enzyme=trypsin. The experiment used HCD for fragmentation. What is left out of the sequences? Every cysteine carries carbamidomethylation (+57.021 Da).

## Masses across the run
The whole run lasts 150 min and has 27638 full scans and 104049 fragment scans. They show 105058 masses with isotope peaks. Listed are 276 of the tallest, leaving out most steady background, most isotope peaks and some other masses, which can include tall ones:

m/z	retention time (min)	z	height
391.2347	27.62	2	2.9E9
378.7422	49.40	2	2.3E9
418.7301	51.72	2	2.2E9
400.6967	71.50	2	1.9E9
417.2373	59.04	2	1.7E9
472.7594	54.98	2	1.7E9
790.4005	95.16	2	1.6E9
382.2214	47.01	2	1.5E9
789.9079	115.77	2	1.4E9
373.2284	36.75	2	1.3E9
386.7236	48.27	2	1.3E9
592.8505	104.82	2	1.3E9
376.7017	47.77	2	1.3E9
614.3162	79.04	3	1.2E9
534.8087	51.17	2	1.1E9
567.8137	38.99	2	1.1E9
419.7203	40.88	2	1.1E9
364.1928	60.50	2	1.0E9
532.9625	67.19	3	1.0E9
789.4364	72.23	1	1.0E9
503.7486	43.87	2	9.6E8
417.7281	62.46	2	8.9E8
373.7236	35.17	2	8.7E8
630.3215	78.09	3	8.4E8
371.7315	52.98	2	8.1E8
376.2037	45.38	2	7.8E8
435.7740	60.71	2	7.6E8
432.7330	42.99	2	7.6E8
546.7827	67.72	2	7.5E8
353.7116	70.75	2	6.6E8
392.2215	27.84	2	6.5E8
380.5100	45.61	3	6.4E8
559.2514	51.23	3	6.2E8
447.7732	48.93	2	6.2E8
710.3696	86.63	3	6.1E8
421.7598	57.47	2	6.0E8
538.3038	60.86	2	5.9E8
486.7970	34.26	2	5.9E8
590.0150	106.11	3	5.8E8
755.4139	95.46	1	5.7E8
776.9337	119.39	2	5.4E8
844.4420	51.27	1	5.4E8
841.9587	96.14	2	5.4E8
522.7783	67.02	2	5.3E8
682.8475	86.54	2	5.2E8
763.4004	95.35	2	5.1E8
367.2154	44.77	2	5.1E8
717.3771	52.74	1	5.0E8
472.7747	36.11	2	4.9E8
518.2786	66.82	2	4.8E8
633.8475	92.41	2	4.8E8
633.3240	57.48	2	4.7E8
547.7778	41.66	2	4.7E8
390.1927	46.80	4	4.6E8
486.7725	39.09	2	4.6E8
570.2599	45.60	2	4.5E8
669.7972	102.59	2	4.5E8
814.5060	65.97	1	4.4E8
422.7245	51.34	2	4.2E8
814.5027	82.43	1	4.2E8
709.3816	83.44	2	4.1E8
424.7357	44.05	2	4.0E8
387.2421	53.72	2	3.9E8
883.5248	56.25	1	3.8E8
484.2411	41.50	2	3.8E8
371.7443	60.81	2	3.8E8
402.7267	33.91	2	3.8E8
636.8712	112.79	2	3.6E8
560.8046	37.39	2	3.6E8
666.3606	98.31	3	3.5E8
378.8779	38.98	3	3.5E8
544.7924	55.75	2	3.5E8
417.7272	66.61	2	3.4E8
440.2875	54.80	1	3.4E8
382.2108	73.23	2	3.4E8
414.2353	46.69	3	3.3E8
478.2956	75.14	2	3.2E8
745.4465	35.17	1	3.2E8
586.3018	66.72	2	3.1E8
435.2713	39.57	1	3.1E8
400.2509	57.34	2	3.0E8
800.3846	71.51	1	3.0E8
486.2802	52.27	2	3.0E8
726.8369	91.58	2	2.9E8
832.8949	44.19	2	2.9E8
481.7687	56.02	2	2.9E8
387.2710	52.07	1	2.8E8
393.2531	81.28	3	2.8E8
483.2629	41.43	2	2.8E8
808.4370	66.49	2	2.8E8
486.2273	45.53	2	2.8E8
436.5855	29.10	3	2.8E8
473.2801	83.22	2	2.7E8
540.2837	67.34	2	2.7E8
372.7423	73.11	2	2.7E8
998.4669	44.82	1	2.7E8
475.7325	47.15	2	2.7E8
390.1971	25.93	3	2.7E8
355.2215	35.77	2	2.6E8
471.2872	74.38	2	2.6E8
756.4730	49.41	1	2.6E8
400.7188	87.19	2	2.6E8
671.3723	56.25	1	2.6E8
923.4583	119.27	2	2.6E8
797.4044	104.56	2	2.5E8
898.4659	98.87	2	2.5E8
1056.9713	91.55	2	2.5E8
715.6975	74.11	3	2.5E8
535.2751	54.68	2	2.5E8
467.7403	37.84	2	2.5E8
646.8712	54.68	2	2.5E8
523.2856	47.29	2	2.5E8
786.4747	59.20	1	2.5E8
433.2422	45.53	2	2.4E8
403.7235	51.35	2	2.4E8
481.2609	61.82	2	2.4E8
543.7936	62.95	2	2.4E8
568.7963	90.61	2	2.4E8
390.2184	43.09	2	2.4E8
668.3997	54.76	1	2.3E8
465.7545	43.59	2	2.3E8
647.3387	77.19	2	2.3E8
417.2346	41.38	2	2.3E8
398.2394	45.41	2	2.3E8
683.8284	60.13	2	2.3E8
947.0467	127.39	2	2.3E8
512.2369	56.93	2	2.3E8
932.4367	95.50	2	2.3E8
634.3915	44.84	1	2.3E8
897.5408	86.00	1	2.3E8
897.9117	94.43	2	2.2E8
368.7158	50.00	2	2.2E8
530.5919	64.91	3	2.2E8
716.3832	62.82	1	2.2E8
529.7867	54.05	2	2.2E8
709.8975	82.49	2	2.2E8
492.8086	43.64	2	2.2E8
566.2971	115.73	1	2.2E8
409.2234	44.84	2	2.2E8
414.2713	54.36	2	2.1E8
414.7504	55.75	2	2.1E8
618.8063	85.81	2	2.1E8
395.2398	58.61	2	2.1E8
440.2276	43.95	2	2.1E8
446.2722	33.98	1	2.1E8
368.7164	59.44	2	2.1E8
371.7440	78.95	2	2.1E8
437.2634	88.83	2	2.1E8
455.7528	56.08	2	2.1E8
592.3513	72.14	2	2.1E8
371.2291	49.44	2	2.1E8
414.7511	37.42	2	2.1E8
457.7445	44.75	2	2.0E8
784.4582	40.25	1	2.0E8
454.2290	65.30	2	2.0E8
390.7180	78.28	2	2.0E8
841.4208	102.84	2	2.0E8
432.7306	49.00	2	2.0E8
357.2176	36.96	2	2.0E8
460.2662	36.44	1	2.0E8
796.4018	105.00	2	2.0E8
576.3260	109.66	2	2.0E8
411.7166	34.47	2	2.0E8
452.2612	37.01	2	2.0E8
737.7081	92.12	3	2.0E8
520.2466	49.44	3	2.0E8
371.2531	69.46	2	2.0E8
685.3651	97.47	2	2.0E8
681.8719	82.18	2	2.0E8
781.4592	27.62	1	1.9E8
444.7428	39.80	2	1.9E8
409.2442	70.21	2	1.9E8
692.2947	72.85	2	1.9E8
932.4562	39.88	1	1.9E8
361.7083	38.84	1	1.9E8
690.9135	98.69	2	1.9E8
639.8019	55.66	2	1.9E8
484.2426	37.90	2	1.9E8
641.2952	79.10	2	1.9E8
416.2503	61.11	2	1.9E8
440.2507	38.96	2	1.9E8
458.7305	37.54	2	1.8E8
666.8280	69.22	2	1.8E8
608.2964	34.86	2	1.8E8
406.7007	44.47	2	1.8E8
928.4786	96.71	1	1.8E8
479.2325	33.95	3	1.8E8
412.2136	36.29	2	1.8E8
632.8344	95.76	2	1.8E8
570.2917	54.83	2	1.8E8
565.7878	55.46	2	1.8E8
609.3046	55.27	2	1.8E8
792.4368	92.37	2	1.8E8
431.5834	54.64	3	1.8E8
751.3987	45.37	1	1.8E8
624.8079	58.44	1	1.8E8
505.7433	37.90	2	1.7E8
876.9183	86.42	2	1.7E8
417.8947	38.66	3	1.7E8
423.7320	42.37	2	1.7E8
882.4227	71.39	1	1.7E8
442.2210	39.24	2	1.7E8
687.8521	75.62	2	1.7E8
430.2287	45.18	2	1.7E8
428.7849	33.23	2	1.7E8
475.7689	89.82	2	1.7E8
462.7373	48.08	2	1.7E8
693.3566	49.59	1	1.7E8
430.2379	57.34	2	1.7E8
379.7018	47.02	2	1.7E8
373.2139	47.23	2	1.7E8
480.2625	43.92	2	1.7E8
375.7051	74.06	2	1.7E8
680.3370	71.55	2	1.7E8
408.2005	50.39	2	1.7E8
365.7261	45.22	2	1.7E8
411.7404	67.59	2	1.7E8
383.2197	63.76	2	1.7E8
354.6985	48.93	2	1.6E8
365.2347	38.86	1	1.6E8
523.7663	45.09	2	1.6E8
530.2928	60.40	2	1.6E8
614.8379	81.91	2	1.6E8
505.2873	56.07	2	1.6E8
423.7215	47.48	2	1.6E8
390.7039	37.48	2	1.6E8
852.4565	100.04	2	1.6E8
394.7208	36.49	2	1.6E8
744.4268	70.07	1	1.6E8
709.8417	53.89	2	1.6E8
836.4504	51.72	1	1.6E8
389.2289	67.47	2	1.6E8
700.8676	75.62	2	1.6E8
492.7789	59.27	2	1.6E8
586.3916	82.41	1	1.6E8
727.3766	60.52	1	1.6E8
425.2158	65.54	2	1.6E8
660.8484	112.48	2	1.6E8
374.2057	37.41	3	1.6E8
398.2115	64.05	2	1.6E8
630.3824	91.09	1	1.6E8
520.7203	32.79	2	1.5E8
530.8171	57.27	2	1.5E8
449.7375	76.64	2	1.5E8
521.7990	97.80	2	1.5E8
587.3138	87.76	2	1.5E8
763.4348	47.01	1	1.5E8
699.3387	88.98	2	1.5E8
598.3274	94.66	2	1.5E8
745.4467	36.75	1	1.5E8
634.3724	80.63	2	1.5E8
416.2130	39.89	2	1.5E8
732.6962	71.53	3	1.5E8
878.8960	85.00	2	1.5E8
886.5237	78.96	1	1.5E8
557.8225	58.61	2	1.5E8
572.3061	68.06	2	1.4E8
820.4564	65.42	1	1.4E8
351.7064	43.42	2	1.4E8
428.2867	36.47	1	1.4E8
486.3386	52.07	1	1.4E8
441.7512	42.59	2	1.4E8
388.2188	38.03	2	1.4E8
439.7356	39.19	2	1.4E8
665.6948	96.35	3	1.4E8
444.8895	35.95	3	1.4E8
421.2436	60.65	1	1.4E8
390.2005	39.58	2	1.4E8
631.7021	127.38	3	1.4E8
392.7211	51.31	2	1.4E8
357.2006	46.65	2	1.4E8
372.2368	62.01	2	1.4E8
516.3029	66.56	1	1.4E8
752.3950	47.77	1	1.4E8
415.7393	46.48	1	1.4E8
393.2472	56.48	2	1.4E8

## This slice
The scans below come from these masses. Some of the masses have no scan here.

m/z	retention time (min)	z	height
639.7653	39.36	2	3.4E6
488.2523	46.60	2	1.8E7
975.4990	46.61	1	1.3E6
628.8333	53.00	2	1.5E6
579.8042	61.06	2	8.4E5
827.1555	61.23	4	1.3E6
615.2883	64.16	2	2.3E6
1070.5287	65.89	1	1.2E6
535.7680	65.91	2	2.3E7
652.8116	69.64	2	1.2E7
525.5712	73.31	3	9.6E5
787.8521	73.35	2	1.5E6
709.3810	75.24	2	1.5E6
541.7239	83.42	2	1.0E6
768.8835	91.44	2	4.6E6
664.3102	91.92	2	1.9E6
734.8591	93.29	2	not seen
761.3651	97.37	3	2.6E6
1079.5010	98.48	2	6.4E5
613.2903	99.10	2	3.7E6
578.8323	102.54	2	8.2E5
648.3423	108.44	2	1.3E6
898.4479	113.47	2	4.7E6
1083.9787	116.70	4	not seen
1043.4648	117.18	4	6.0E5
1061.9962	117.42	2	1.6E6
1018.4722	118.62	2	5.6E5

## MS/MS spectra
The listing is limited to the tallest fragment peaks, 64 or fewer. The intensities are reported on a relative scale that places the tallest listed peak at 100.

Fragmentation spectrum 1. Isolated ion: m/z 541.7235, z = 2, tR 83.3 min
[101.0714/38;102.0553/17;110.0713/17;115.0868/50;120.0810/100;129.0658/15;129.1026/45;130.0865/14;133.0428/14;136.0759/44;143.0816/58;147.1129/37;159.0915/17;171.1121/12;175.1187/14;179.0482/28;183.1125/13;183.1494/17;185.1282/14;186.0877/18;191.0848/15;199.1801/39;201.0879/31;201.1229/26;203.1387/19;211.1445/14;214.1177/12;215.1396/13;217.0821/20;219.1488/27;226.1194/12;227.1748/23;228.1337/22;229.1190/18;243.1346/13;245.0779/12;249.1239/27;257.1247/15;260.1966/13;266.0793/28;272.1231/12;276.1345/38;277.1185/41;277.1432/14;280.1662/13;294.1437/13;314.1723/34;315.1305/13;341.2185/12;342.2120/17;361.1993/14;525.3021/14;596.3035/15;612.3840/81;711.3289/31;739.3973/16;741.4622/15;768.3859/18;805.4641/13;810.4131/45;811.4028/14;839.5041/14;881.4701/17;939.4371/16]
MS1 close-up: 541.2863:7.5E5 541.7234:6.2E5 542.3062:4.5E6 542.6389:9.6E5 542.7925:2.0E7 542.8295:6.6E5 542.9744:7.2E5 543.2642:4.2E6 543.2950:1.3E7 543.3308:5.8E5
Possible sequences:
* GAAGIWTCSC (0.50)
* something else (0.50)
Labelled peaks: 101.07: a2; 129.07: b2; 133.04: Imm-C(cam); 159.09: Imm-W; 179.05: y1; 257.12: b4; 266.08: y2

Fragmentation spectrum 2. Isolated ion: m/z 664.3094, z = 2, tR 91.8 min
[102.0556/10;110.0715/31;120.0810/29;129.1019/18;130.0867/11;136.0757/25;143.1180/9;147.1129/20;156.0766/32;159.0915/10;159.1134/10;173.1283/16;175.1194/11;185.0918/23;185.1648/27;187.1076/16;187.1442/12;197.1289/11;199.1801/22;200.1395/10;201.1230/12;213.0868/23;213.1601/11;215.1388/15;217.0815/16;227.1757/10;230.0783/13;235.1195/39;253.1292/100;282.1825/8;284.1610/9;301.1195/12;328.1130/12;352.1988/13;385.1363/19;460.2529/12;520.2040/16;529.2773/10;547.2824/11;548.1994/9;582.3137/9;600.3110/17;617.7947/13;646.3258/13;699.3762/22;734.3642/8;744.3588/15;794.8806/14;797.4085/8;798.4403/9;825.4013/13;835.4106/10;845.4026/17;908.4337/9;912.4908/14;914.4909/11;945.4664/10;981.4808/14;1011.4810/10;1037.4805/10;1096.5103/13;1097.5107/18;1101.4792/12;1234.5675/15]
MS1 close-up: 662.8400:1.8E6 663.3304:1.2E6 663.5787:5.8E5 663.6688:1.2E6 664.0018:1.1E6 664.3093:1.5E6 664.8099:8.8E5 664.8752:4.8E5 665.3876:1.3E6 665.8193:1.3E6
Possible sequences:
* DPDGYSIEVVPH (0.99)
Labelled peaks: 102.06: Imm-E; 110.07: Imm-H; 136.08: Imm-Y; 156.08: y1; 185.09: a2; 213.09: b2; 235.12: y2-H2O; 253.13: y2; 328.11: b3; 352.20: y3; 385.14: b4; 520.20: a5; 548.20: b5; 1097.51: y10-H2O

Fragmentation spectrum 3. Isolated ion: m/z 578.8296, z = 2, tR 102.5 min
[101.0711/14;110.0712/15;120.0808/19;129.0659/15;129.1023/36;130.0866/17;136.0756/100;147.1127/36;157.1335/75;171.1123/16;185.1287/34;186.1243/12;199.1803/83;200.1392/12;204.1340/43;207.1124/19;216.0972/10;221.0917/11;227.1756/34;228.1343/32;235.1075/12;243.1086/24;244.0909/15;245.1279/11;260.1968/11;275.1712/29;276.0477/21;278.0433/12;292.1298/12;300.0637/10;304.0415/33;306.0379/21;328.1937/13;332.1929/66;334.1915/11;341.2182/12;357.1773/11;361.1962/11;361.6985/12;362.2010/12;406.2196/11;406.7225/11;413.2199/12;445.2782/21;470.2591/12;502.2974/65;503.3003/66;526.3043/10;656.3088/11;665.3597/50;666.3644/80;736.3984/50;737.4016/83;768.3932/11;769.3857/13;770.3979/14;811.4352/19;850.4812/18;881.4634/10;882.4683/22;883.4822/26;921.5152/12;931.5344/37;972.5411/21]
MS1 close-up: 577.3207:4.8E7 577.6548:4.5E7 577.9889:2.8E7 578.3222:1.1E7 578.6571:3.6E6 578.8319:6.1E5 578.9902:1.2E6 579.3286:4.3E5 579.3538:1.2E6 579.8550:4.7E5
Possible sequences:
* AIGDIVDVLNK (0.50)
* something else (0.50)
Labelled peaks: 129.10: y1-H2O; 130.09: y1-NH3; 147.11: y1; 157.13: a2; 185.13: b2; 357.18: b4; 470.26: b5; 972.54: y9

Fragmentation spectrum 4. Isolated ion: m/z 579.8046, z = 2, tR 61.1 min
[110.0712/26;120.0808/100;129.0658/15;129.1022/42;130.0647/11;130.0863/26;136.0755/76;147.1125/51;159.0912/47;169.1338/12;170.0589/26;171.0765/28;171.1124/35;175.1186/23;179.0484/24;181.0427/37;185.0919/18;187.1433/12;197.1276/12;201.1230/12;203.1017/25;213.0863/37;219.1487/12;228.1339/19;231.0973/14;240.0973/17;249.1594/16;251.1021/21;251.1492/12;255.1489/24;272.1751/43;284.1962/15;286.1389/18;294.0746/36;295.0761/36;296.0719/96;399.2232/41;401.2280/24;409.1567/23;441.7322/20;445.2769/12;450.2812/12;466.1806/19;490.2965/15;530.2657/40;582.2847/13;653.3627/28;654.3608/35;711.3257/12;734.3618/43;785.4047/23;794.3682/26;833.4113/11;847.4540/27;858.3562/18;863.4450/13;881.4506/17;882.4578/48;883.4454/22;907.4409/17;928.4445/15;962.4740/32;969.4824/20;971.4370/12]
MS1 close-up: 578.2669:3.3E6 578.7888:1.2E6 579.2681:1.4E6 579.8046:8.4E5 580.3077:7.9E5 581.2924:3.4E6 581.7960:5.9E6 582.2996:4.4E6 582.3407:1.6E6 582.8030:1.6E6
Possible sequences:
* VPDISSDGQLK (0.90)
Labelled peaks: 129.10: y1-H2O; 130.09: y1-NH3; 147.11: y1; 169.13: a2; 197.13: b2; 445.28: y4; 530.27: y10^2; 734.36: y7; 847.45: y8; 962.47: y9

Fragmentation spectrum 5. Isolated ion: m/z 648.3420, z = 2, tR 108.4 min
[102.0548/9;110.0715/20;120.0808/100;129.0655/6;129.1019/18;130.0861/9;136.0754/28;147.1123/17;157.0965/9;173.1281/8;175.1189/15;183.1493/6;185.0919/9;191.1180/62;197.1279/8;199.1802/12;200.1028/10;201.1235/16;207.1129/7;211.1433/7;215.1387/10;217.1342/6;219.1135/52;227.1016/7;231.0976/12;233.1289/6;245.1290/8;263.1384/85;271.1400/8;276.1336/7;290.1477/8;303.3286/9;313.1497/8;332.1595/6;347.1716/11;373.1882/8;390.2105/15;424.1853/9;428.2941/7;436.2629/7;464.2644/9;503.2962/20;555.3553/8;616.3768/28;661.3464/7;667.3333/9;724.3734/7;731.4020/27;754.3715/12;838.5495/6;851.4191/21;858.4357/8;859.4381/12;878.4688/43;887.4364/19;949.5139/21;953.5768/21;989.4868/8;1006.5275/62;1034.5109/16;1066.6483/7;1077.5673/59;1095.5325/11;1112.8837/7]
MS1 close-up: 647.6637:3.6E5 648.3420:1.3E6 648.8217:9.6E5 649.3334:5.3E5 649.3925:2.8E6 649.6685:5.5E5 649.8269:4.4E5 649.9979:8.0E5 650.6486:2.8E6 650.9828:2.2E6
Possible sequences:
* AFAGAFDLLTNR (0.99)
Labelled peaks: 120.08: Imm-F; 129.07: internal-AG; 175.12: y1; 191.12: a2; 197.13: internal-LT-H2O; 200.10: internal-AGA; 215.14: internal-LT; 219.11: b2; 276.13: internal-FAG; 290.15: b3; 347.17: b4; 373.19: y3-NH3; 390.21: y3; 503.30: y4; 616.38: y5; 731.40: y6; 878.47: y7; 949.51: y8; 989.49: y9-NH3; 1006.53: y9; 1077.57: y10

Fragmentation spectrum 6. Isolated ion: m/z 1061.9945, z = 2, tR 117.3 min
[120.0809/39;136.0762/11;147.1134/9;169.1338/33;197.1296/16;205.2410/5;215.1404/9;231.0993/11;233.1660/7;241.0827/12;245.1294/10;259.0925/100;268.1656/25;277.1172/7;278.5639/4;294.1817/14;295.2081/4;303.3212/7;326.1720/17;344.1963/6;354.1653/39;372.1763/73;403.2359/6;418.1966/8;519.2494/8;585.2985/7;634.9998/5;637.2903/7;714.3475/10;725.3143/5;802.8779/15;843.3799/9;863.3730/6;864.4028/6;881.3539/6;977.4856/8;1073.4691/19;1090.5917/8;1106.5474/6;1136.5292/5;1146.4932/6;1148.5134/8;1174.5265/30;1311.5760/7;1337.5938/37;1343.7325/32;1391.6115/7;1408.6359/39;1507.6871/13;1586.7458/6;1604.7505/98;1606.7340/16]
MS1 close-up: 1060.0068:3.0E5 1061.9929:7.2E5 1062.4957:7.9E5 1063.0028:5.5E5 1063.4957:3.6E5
Possible sequences:
* EELFPVAYTTEEEQYFK (0.99)
Labelled peaks: 120.08: Imm-F; 136.08: Imm-Y; 147.11: y1; 169.13: internal-PV-CO; 197.13: internal-PV; 231.10: a2; 241.08: b2-H2O; 245.13: internal-FP; 259.09: b2; 268.17: internal-PVA; 294.18: y2; 344.20: internal-FPV; 354.17: b3-H2O; 372.18: b3; 519.25: b4; 585.30: y4; 714.35: y5; 802.88: y13^2; 843.38: y6; 1073.47: y8; 1174.53: y9; 1337.59: y10; 1408.64: y11; 1507.69: y12; 1586.75: y13-H2O; 1604.75: y13

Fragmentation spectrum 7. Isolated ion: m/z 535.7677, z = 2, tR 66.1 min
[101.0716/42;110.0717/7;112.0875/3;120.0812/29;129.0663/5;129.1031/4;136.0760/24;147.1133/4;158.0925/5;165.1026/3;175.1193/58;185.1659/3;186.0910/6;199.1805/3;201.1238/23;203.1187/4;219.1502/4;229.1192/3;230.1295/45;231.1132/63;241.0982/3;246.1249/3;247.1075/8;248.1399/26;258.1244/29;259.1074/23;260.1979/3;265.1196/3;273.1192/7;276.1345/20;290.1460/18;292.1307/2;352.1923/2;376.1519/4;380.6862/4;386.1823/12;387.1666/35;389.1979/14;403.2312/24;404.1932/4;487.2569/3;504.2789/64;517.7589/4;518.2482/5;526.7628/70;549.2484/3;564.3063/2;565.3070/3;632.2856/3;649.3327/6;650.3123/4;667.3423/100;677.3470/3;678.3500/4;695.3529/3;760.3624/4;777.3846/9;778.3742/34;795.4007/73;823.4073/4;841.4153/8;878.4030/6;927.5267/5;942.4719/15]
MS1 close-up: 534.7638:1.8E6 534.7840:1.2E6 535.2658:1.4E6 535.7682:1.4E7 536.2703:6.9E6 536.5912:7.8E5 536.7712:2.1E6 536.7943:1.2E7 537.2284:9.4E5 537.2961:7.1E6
Possible sequences:
* QFQYTLDR (0.99)
Labelled peaks: 101.07: a1; 112.09: Imm-R-NH3; 120.08: Imm-F; 136.08: Imm-Y; 158.09: y1-NH3; 175.12: y1; 201.12: internal-LD-CO; 229.12: internal-LD; 247.11: internal-YT-H2O; 248.14: a2; 258.12: b2-H2O; 259.11: b2-NH3; 265.12: internal-YT; 273.12: y2-NH3; 276.13: b2; 290.15: y2; 292.13: internal-QY; 386.18: b3-H2O; 387.17: b3-NH3; 389.20: y6-H2O^2; 403.23: y3; 404.19: b3; 487.26: y4-NH3; 504.28: y4; 526.76: p-H2O^2; 549.25: b4-H2O; 649.33: y5-H2O; 650.31: y5-NH3; 667.34: y5; 777.38: y6-H2O; 778.37: y6-NH3; 795.40: y6; 878.40: b7-H2O; 942.47: y7

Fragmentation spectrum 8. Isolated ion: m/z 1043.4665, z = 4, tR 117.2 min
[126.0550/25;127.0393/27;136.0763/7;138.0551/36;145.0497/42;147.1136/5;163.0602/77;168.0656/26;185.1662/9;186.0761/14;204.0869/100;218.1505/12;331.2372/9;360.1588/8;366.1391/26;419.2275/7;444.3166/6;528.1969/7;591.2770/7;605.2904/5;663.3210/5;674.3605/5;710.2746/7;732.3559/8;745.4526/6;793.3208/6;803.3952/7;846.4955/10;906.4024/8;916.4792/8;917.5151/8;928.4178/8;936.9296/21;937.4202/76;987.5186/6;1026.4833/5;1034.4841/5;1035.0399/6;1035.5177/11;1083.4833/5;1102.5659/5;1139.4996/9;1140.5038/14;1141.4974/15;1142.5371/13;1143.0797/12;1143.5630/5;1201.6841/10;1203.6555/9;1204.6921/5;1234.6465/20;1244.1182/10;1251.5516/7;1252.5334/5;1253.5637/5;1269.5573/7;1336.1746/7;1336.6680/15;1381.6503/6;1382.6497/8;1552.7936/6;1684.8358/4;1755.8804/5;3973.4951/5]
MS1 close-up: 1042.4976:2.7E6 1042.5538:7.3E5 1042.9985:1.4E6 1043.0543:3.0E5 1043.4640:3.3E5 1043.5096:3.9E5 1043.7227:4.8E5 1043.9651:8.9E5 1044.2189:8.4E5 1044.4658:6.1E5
Possible sequences:
* LAPTYQELADTYAN[+1702.5813]ATSDVLIAK (0.90)
Labelled peaks: 136.08: Imm-Y; 138.06: HexNAc fragment oxonium; 147.11: y1; 168.07: HexNAc-2H2O oxonium; 186.08: HexNAc-H2O oxonium; 204.09: HexNAc oxonium; 218.15: y2; 331.24: y3; 366.14: HexHexNAc oxonium; 444.32: y4; 528.20: Hex2HexNAc oxonium; 674.36: b6; 732.36: internal-PTYQEL; 745.45: y7; 803.40: b7; 846.50: y8; 916.48: b8; 987.52: b9; 1234.65: Y0^2; 1336.17: Y1^2; 1336.67: Y1^2 13C; 1552.79: y15

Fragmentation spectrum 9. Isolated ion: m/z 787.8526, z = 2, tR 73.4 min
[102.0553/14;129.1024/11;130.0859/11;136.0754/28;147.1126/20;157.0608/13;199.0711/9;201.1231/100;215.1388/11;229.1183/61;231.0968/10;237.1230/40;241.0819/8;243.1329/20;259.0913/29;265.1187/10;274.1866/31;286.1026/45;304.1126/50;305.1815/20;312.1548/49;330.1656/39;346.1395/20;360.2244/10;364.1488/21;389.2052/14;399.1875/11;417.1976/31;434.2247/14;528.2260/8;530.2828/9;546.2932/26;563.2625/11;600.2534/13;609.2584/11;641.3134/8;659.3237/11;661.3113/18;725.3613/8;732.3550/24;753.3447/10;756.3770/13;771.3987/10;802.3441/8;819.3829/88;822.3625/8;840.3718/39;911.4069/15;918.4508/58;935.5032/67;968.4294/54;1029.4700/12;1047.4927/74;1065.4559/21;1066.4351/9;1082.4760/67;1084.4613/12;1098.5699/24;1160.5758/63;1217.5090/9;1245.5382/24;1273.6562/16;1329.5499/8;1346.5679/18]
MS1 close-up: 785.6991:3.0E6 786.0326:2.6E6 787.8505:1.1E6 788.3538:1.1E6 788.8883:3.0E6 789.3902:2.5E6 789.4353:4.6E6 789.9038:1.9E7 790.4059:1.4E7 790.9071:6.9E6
Possible sequences:
* DITYNGASW[+3.9949]EEGTK (0.90)
Labelled peaks: 102.06: Imm-E; 129.10: y1-H2O; 130.09: y1-NH3; 136.08: Imm-Y; 147.11: y1; 201.12: a2; 229.12: b2; 305.18: y3; 312.15: b3-H2O; 330.17: b3; 417.20: y4-NH3; 434.22: y4; 563.26: y5; 753.34: y6; 822.36: b8; 840.37: y7; 911.41: y8; 968.43: y9; 1065.46: y10-NH3; 1082.48: y10; 1245.54: y11; 1329.55: y12-NH3

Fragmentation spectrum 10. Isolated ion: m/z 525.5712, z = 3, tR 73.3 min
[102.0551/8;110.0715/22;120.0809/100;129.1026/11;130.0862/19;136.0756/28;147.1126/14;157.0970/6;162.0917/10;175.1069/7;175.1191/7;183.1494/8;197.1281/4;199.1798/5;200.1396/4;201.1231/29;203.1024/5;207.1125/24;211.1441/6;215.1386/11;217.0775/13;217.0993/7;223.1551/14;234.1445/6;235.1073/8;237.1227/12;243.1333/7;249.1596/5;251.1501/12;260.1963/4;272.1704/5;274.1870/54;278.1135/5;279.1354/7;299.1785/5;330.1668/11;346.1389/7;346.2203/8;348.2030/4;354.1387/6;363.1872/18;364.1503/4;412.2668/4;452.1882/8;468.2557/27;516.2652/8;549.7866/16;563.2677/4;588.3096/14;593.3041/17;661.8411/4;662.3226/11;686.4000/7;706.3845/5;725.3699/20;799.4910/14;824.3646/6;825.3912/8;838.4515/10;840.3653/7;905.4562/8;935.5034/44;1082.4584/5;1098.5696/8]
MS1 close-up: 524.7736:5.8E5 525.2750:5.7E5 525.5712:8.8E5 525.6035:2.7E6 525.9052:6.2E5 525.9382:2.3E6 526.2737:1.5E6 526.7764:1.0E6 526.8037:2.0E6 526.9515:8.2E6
Possible sequences:
* DITYNGASW[+3.9949]EEGTK (0.40)
* something else (0.60)
Labelled peaks: 102.06: Imm-E; 129.10: y1-H2O; 130.09: y1-NH3; 136.08: Imm-Y; 147.11: y1; 201.12: a2; 330.17: b3; 563.27: y5; 840.37: y7; 1082.46: y10

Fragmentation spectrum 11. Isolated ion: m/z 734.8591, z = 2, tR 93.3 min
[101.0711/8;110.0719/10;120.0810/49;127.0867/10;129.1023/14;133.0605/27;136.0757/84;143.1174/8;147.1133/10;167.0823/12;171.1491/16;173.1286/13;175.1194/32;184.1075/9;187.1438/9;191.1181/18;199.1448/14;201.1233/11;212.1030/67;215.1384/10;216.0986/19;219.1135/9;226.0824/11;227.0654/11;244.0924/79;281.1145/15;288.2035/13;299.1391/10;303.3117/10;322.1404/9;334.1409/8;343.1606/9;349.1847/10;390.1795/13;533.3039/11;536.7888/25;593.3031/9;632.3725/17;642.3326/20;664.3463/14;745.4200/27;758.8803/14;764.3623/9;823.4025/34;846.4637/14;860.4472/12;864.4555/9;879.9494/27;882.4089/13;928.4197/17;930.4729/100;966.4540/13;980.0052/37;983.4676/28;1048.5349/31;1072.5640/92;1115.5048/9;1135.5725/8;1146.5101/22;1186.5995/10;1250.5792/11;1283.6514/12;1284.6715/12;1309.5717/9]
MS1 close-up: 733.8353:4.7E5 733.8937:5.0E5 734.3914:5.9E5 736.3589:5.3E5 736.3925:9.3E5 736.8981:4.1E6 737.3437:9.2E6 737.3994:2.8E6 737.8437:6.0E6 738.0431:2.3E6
Possible sequences:
* AFDSPSFNTVDLR (0.75)
* something else (0.25)
Labelled peaks: 120.08: Imm-F; 175.12: y1; 191.12: a2; 219.11: b2; 288.20: y2; 334.14: b3; 864.46: y7; 1048.53: y9; 1135.57: y10; 1250.58: y11

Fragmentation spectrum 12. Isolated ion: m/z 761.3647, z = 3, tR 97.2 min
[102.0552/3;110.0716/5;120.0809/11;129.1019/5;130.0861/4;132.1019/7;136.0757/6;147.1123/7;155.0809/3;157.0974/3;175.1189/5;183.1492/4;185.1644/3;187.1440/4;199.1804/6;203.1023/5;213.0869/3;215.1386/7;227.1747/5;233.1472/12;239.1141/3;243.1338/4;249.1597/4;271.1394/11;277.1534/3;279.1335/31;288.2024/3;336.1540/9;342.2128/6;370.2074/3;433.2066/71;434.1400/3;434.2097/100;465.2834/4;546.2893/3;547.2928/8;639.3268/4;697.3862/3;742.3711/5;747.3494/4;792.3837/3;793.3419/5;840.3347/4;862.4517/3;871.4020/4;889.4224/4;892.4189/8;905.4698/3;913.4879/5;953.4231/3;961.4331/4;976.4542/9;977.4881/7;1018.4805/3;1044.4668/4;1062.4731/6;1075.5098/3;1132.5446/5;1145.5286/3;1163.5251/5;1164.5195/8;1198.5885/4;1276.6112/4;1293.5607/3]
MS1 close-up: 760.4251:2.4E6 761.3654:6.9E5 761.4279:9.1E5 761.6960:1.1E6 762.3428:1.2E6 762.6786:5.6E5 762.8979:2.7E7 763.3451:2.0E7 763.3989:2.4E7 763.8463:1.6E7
Possible sequences:
* VGNVGEDDAIPEVSHAGDVSTTL (0.60)
* something else (0.40)
Labelled peaks: 102.06: Imm-E; 110.07: Imm-H; 129.10: a2; 132.10: y1; 157.10: b2; 215.14: y2-H2O; 233.15: y2; 271.14: b3; 342.21: a4; 370.21: b4; 840.33: b9-NH3; 953.42: b10-NH3

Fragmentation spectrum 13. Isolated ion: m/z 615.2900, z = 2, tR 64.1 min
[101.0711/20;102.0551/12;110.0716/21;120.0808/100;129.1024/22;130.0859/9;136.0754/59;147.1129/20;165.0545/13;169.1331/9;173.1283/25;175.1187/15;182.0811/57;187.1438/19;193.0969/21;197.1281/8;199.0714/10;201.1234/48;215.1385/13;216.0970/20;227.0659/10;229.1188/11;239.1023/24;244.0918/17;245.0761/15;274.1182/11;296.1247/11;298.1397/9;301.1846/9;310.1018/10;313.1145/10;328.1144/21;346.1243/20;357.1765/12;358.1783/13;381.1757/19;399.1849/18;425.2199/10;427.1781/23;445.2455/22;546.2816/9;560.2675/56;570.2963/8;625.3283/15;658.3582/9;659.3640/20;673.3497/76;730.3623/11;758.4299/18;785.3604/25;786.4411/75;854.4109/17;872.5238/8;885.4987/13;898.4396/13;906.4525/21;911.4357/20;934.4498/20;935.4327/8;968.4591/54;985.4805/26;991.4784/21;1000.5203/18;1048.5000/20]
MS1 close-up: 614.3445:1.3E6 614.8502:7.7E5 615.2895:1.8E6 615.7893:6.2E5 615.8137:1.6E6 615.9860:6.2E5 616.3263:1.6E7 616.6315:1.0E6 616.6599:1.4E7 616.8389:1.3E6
Possible sequences:
* NESLCSIYSR selected as M+1 (0.99)
Labelled peaks: 102.06: Imm-E; 136.08: Imm-Y; 175.12: y1; 216.10: a2; 227.07: b2-NH3; 244.09: b2; 313.11: b3-H2O; 425.22: y3; 427.18: b4-NH3; 625.33: y5; 785.36: y6; 898.44: y7; 968.46: y8-NH3; 985.48: y8

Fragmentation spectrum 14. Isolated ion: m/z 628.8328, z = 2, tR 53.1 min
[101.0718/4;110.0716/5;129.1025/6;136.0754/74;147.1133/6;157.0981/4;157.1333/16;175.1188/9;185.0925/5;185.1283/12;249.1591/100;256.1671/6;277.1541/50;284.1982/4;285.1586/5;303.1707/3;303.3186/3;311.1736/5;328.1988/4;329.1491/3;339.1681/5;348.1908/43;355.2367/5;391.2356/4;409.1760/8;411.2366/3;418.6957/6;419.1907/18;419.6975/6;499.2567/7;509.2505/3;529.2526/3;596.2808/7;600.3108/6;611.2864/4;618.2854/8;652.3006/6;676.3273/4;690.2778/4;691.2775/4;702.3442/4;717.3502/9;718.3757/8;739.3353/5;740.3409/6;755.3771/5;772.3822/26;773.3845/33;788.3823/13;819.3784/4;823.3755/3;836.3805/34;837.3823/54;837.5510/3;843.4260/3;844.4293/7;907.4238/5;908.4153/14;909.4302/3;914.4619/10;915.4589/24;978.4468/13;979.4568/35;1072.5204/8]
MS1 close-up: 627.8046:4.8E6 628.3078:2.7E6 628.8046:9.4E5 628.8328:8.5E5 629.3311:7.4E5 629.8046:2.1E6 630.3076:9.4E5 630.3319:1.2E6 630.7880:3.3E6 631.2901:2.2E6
Possible sequences:
* ALGNLAVNNENK (0.70)
* something else (0.30)
Labelled peaks: 129.10: y1-H2O; 147.11: y1; 157.13: a2; 185.13: b2; 339.17: b4-NH3; 499.26: y9-H2O^2; 618.29: y5; 717.35: y6; 788.38: y7; 1072.52: y10

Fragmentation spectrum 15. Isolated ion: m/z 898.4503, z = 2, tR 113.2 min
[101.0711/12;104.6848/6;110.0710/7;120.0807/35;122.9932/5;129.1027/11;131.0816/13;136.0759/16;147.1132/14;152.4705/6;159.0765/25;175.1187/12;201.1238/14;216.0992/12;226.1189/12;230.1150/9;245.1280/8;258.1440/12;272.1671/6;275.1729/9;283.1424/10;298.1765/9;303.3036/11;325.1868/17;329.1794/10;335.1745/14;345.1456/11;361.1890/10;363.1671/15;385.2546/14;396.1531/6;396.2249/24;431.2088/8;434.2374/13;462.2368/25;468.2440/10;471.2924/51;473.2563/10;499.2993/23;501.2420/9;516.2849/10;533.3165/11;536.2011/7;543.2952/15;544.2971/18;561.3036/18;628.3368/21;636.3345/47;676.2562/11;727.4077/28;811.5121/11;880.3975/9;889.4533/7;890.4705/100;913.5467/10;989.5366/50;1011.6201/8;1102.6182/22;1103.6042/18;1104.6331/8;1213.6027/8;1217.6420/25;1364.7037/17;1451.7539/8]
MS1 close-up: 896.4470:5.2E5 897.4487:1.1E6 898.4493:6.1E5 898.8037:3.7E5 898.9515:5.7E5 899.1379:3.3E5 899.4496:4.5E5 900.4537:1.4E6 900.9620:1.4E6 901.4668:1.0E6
Possible sequences:
* SAADSFDLVYVENPIR (0.99)
Labelled peaks: 120.08: Imm-F; 131.08: a2; 136.08: Imm-Y; 159.08: b2; 175.12: y1; 230.12: b3; 325.19: internal-NPI; 345.15: b4; 385.25: y3; 499.30: y4; 543.30: y9-NH3^2; 628.34: y5; 676.26: b7-H2O; 727.41: y6; 889.45: p-H2O^2; 890.47: y7; 989.54: y8; 1102.62: y9; 1217.64: y10; 1364.70: y11; 1451.75: y12

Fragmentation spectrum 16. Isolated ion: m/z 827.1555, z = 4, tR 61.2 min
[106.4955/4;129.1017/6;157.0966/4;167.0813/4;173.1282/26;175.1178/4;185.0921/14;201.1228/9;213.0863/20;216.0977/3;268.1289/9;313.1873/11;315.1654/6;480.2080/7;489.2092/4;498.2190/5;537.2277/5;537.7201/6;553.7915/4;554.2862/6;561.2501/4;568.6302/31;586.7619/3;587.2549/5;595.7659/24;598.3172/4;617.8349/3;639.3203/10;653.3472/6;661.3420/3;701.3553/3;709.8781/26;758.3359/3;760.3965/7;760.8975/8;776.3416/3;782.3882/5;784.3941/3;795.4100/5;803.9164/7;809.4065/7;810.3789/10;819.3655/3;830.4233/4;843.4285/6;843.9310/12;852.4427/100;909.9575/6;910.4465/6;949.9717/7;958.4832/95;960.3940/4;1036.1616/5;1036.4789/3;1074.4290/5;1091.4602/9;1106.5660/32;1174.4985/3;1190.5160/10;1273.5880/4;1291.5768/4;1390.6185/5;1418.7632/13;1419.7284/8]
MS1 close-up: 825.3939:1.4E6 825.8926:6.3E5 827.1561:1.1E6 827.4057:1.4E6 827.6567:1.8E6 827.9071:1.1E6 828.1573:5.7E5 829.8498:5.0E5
Possible sequences:
* SLPSSSTTNTNSNVPDPSTPSKPNLEVNHQR (0.99)
Labelled peaks: 157.10: internal-PS-CO; 167.08: internal-PS-H2O; 173.13: a2; 175.12: y1; 185.09: internal-PS; 201.12: b2; 213.09: internal-PD; 216.10: internal-TN; 313.19: internal-PSK; 498.22: internal-PDPST; 553.79: y9^2; 561.25: internal-PSSSTT; 568.63: y15^3; 598.32: internal-PSTPSK; 617.83: y10^2; 639.32: y17^3; 653.35: y5; 701.36: y12-NH3^2; 709.88: y12^2; 760.40: y13^2; 760.90: y13^2 13C; 782.39: y6; 795.41: y14-NH3^2; 803.92: y14^2; 843.43: y15-H2O^2; 843.93: y15-NH3^2; 852.44: y15^2; 909.96: y16^2; 949.97: y17-NH3^2; 958.48: y17^2; 1106.57: y9; 1291.58: b13

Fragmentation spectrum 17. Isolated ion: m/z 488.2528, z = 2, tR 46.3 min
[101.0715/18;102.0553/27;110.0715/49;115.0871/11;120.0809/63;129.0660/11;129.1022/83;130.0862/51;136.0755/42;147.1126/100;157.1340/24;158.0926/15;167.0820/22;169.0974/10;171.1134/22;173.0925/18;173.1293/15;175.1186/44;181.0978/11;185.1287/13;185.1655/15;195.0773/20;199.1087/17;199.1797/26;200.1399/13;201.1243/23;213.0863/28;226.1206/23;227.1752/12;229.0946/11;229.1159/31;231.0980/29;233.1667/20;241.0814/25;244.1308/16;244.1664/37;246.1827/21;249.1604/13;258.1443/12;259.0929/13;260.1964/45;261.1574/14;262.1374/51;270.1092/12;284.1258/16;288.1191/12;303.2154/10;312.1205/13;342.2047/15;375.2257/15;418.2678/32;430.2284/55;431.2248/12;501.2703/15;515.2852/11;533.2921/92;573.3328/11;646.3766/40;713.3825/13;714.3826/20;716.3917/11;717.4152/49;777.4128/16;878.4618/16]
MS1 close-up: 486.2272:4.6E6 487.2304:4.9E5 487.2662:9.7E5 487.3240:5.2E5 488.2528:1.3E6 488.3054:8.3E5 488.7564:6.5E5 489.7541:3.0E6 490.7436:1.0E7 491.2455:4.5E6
Possible sequences:
* EEALDTAVK (0.99)
Labelled peaks: 102.06: a1; 129.10: y1-H2O; 130.09: y1-NH3; 147.11: y1; 201.12: y4-NH3^2; 231.10: a2; 241.08: b2-H2O; 246.18: y2; 258.14: y5-H2O^2; 259.09: b2; 270.11: internal-DTA-H2O; 288.12: internal-DTA; 312.12: b3-H2O; 418.27: y4; 515.29: y5-H2O; 533.29: y5; 646.38: y6; 717.42: y7

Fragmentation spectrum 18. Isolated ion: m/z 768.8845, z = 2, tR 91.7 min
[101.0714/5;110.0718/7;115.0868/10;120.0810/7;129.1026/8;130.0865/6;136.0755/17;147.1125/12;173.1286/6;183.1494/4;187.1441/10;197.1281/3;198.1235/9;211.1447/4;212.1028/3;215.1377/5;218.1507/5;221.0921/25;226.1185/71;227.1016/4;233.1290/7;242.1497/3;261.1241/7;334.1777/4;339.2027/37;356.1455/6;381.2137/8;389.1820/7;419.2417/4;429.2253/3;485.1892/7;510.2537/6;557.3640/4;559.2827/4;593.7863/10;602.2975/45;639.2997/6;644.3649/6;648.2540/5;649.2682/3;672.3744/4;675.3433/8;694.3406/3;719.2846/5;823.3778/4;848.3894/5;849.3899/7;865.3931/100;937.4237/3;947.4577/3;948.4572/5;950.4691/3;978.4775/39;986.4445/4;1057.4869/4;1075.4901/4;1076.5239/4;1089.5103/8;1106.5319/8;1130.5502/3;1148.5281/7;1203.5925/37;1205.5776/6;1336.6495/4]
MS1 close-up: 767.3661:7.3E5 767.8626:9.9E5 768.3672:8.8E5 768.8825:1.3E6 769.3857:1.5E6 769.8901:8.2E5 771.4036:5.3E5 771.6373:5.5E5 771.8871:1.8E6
Possible sequences:
* YGLPQLPEEEYAK (0.99)
Labelled peaks: 101.07: Imm-Q; 129.10: y1-H2O; 130.09: y1-NH3; 136.08: Imm-Y; 147.11: y1; 183.15: internal-LP-CO; 198.12: internal-PQ-CO; 211.14: internal-LP; 218.15: y2; 221.09: b2; 226.12: internal-PQ; 227.10: internal-PE; 242.15: internal-QL; 334.18: b3; 339.20: internal-LPQ; 356.15: internal-PEE; 381.21: y3; 485.19: internal-PEEE; 510.25: y4; 559.28: b5; 593.79: y10-NH3^2; 602.30: y10^2; 639.30: y5; 648.25: internal-PEEEY; 672.37: b6; 694.34: internal-PQLPEE; 719.28: internal-PEEEYA; 865.39: y7; 978.48: y8; 1089.51: y9-NH3; 1106.53: y9; 1203.59: y10

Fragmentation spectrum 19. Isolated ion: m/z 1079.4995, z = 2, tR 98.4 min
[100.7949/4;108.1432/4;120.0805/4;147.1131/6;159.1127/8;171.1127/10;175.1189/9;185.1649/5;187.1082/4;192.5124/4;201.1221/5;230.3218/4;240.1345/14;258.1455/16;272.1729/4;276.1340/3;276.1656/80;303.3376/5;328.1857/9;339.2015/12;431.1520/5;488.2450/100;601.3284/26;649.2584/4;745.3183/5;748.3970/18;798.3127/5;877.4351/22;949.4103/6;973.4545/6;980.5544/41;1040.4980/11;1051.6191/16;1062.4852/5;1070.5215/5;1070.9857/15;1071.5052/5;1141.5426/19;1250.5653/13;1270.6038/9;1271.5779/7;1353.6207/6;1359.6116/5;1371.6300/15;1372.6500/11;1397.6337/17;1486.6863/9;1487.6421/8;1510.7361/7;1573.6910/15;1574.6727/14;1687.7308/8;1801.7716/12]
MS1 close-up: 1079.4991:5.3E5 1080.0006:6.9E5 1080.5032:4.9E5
Possible sequences:
* GISVNNSDTETYEFLPDTR (0.99)
Labelled peaks: 120.08: Imm-F; 159.11: internal-SV-CO; 171.11: b2; 175.12: y1; 187.11: internal-SV; 201.12: internal-IS; 240.13: b3-H2O; 258.15: b3; 276.17: y2; 339.20: b4-H2O; 431.15: internal-NNSD; 488.25: y4; 601.33: y5; 748.40: y6; 877.44: y7; 1040.50: y8; 1070.99: p-NH3^2; 1141.54: y9; 1270.60: y10; 1353.62: y11-H2O; 1371.63: y11; 1486.69: y12; 1573.69: y13; 1687.73: y14; 1801.77: y15

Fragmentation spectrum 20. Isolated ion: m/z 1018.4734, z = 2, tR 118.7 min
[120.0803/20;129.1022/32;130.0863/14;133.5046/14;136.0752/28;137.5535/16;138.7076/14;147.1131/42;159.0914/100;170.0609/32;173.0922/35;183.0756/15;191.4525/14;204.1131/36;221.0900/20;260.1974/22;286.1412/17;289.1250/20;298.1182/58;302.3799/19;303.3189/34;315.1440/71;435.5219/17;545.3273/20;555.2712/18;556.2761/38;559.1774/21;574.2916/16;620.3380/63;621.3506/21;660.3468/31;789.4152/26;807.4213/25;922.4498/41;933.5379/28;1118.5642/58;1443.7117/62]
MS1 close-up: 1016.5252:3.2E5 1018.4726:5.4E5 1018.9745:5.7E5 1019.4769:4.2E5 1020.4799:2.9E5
Possible sequences:
* WQYDPNNPVDFDGLDIK (0.99)
Labelled peaks: 120.08: Imm-F; 129.10: y1-H2O; 130.09: y1-NH3; 136.08: Imm-Y; 147.11: y1; 159.09: Imm-W; 260.20: y2; 286.14: internal-DGL; 298.12: b2-NH3; 315.14: b2; 545.33: y5; 660.35: y6; 789.42: y7-H2O; 807.42: y7; 922.45: y8; 1118.56: y10; 1443.71: y13

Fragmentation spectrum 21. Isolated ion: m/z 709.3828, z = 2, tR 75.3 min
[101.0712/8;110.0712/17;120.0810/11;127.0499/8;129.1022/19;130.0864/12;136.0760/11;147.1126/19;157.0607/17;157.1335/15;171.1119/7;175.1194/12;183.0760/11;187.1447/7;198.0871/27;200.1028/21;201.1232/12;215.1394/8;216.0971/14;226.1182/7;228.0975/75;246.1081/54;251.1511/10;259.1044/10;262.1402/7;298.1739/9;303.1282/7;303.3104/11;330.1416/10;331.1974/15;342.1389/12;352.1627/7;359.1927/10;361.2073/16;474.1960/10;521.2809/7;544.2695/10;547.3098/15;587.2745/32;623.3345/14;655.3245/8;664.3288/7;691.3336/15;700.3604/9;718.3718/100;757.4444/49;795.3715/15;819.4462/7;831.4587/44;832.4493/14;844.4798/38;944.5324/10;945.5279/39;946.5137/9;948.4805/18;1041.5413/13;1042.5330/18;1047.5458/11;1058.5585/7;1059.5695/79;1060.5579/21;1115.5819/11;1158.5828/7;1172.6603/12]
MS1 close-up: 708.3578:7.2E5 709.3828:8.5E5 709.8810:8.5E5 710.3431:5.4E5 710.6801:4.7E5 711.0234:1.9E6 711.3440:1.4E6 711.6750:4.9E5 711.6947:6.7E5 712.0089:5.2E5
Possible sequences:
* SSAINTSPISVVDK (0.99)
Labelled peaks: 129.10: y1-H2O; 130.09: y1-NH3; 147.11: y1; 157.06: b2-H2O; 198.09: internal-NT-H2O; 201.12: internal-IS; 216.10: internal-NT; 228.10: b3-H2O; 246.11: b3; 262.14: y2; 298.17: internal-SPI; 303.13: internal-NTS; 331.20: a4; 359.19: b4; 361.21: y3; 521.28: y10-H2O^2; 547.31: y5; 757.44: y7; 844.48: y8; 945.53: y9; 1042.53: y10-NH3; 1059.57: y10; 1172.66: y11

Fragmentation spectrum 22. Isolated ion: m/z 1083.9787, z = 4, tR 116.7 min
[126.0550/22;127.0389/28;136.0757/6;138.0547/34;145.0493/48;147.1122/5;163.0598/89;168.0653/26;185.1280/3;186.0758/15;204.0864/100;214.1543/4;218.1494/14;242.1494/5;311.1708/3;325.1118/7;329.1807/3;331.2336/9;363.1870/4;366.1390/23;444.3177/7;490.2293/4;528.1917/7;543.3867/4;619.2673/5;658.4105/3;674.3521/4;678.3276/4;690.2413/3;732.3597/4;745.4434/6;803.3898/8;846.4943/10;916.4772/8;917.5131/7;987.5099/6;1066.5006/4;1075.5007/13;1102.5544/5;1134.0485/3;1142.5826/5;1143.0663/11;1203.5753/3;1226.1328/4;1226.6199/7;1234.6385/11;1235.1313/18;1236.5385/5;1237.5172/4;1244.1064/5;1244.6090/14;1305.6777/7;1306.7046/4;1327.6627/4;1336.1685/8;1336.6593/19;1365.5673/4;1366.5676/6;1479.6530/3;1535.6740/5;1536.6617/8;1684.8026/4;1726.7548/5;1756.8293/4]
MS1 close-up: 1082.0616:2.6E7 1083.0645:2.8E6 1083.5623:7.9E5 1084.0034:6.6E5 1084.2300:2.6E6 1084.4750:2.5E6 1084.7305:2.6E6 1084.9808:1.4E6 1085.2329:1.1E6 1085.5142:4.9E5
Possible sequences:
* LAPTYQELADTYAN[+1864.6342]ATSDVLIAK (0.90)
Labelled peaks: 136.08: Imm-Y; 138.05: HexNAc fragment oxonium; 147.11: y1; 168.07: HexNAc-2H2O oxonium; 185.13: b2; 186.08: HexNAc-H2O oxonium; 204.09: HexNAc oxonium; 218.15: y2; 331.23: y3; 366.14: HexHexNAc oxonium; 444.32: y4; 490.23: internal-PTYQ; 528.19: Hex2HexNAc oxonium; 543.39: y5; 619.27: internal-PTYQE; 658.41: y6; 674.35: b6; 732.36: y14-H2O^2; 745.44: y7; 803.39: b7; 846.49: y8; 916.48: b8; 987.51: b9; 1102.55: b10; 1134.05: y21-NH3^2; 1142.58: y21^2; 1203.58: b11; 1234.64: Y0^2; 1235.13: Y0^2 13C; 1336.17: Y1^2; 1336.66: Y1^2 13C

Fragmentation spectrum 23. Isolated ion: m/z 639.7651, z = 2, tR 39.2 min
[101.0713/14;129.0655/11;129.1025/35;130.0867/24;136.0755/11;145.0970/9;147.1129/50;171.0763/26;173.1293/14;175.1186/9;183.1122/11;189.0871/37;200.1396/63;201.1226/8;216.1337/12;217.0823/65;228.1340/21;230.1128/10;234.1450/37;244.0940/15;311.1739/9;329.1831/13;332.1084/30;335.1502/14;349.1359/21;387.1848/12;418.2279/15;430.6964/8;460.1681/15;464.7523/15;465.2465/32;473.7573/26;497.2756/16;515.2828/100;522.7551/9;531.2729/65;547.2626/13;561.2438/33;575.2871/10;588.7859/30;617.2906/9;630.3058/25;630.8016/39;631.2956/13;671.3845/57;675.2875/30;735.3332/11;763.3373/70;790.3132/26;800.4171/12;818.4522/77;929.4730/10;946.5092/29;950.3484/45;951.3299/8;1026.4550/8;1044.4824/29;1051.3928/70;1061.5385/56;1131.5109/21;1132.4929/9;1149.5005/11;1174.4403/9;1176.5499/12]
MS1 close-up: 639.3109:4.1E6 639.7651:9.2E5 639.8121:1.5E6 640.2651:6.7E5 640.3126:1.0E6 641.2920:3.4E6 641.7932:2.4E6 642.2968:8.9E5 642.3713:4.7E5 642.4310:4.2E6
Possible sequences:
* NLTCDNPECR (0.99)
Labelled peaks: 175.12: y1; 200.14: a2; 228.13: b2; 311.17: b3-H2O; 329.18: b3; 335.15: y2; 561.24: y4; 675.29: y5; 790.31: y6; 950.35: y7; 1051.39: y8

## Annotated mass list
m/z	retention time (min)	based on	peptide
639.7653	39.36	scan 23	NLTCDNPECR
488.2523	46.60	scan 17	EEALDTAVK
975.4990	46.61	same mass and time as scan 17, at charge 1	EEALDTAVK
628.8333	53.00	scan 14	ALGNLAVNNENK (uncertain)
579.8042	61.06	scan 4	VPDISSDGQLK
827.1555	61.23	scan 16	SLPSSSTTNTNSNVPDPSTPSKPNLEVNHQR
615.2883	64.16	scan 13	NESLCSIYSR selected as M+1
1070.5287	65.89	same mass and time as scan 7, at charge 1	QFQYTLDR
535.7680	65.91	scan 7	QFQYTLDR
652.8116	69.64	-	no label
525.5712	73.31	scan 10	DITYNGASW[+3.9949]EEGTK (only a guess)
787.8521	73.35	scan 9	DITYNGASW[+3.9949]EEGTK
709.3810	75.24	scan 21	SSAINTSPISVVDK
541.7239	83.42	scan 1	GAAGIWTCSC (uncertain)
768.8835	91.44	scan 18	YGLPQLPEEEYAK
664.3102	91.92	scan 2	DPDGYSIEVVPH
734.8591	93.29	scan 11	AFDSPSFNTVDLR (uncertain)
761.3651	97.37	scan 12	VGNVGEDDAIPEVSHAGDVSTTL (uncertain)
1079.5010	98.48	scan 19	GISVNNSDTETYEFLPDTR
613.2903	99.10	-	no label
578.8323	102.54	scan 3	AIGDIVDVLNK (uncertain)
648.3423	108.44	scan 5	AFAGAFDLLTNR
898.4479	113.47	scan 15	SAADSFDLVYVENPIR
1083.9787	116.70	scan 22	LAPTYQELADTYAN[+1864.6342]ATSDVLIAK
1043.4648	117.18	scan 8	LAPTYQELADTYAN[+1702.5813]ATSDVLIAK
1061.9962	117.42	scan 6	EELFPVAYTTEEEQYFK
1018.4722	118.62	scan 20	WQYDPNNPVDFDGLDIK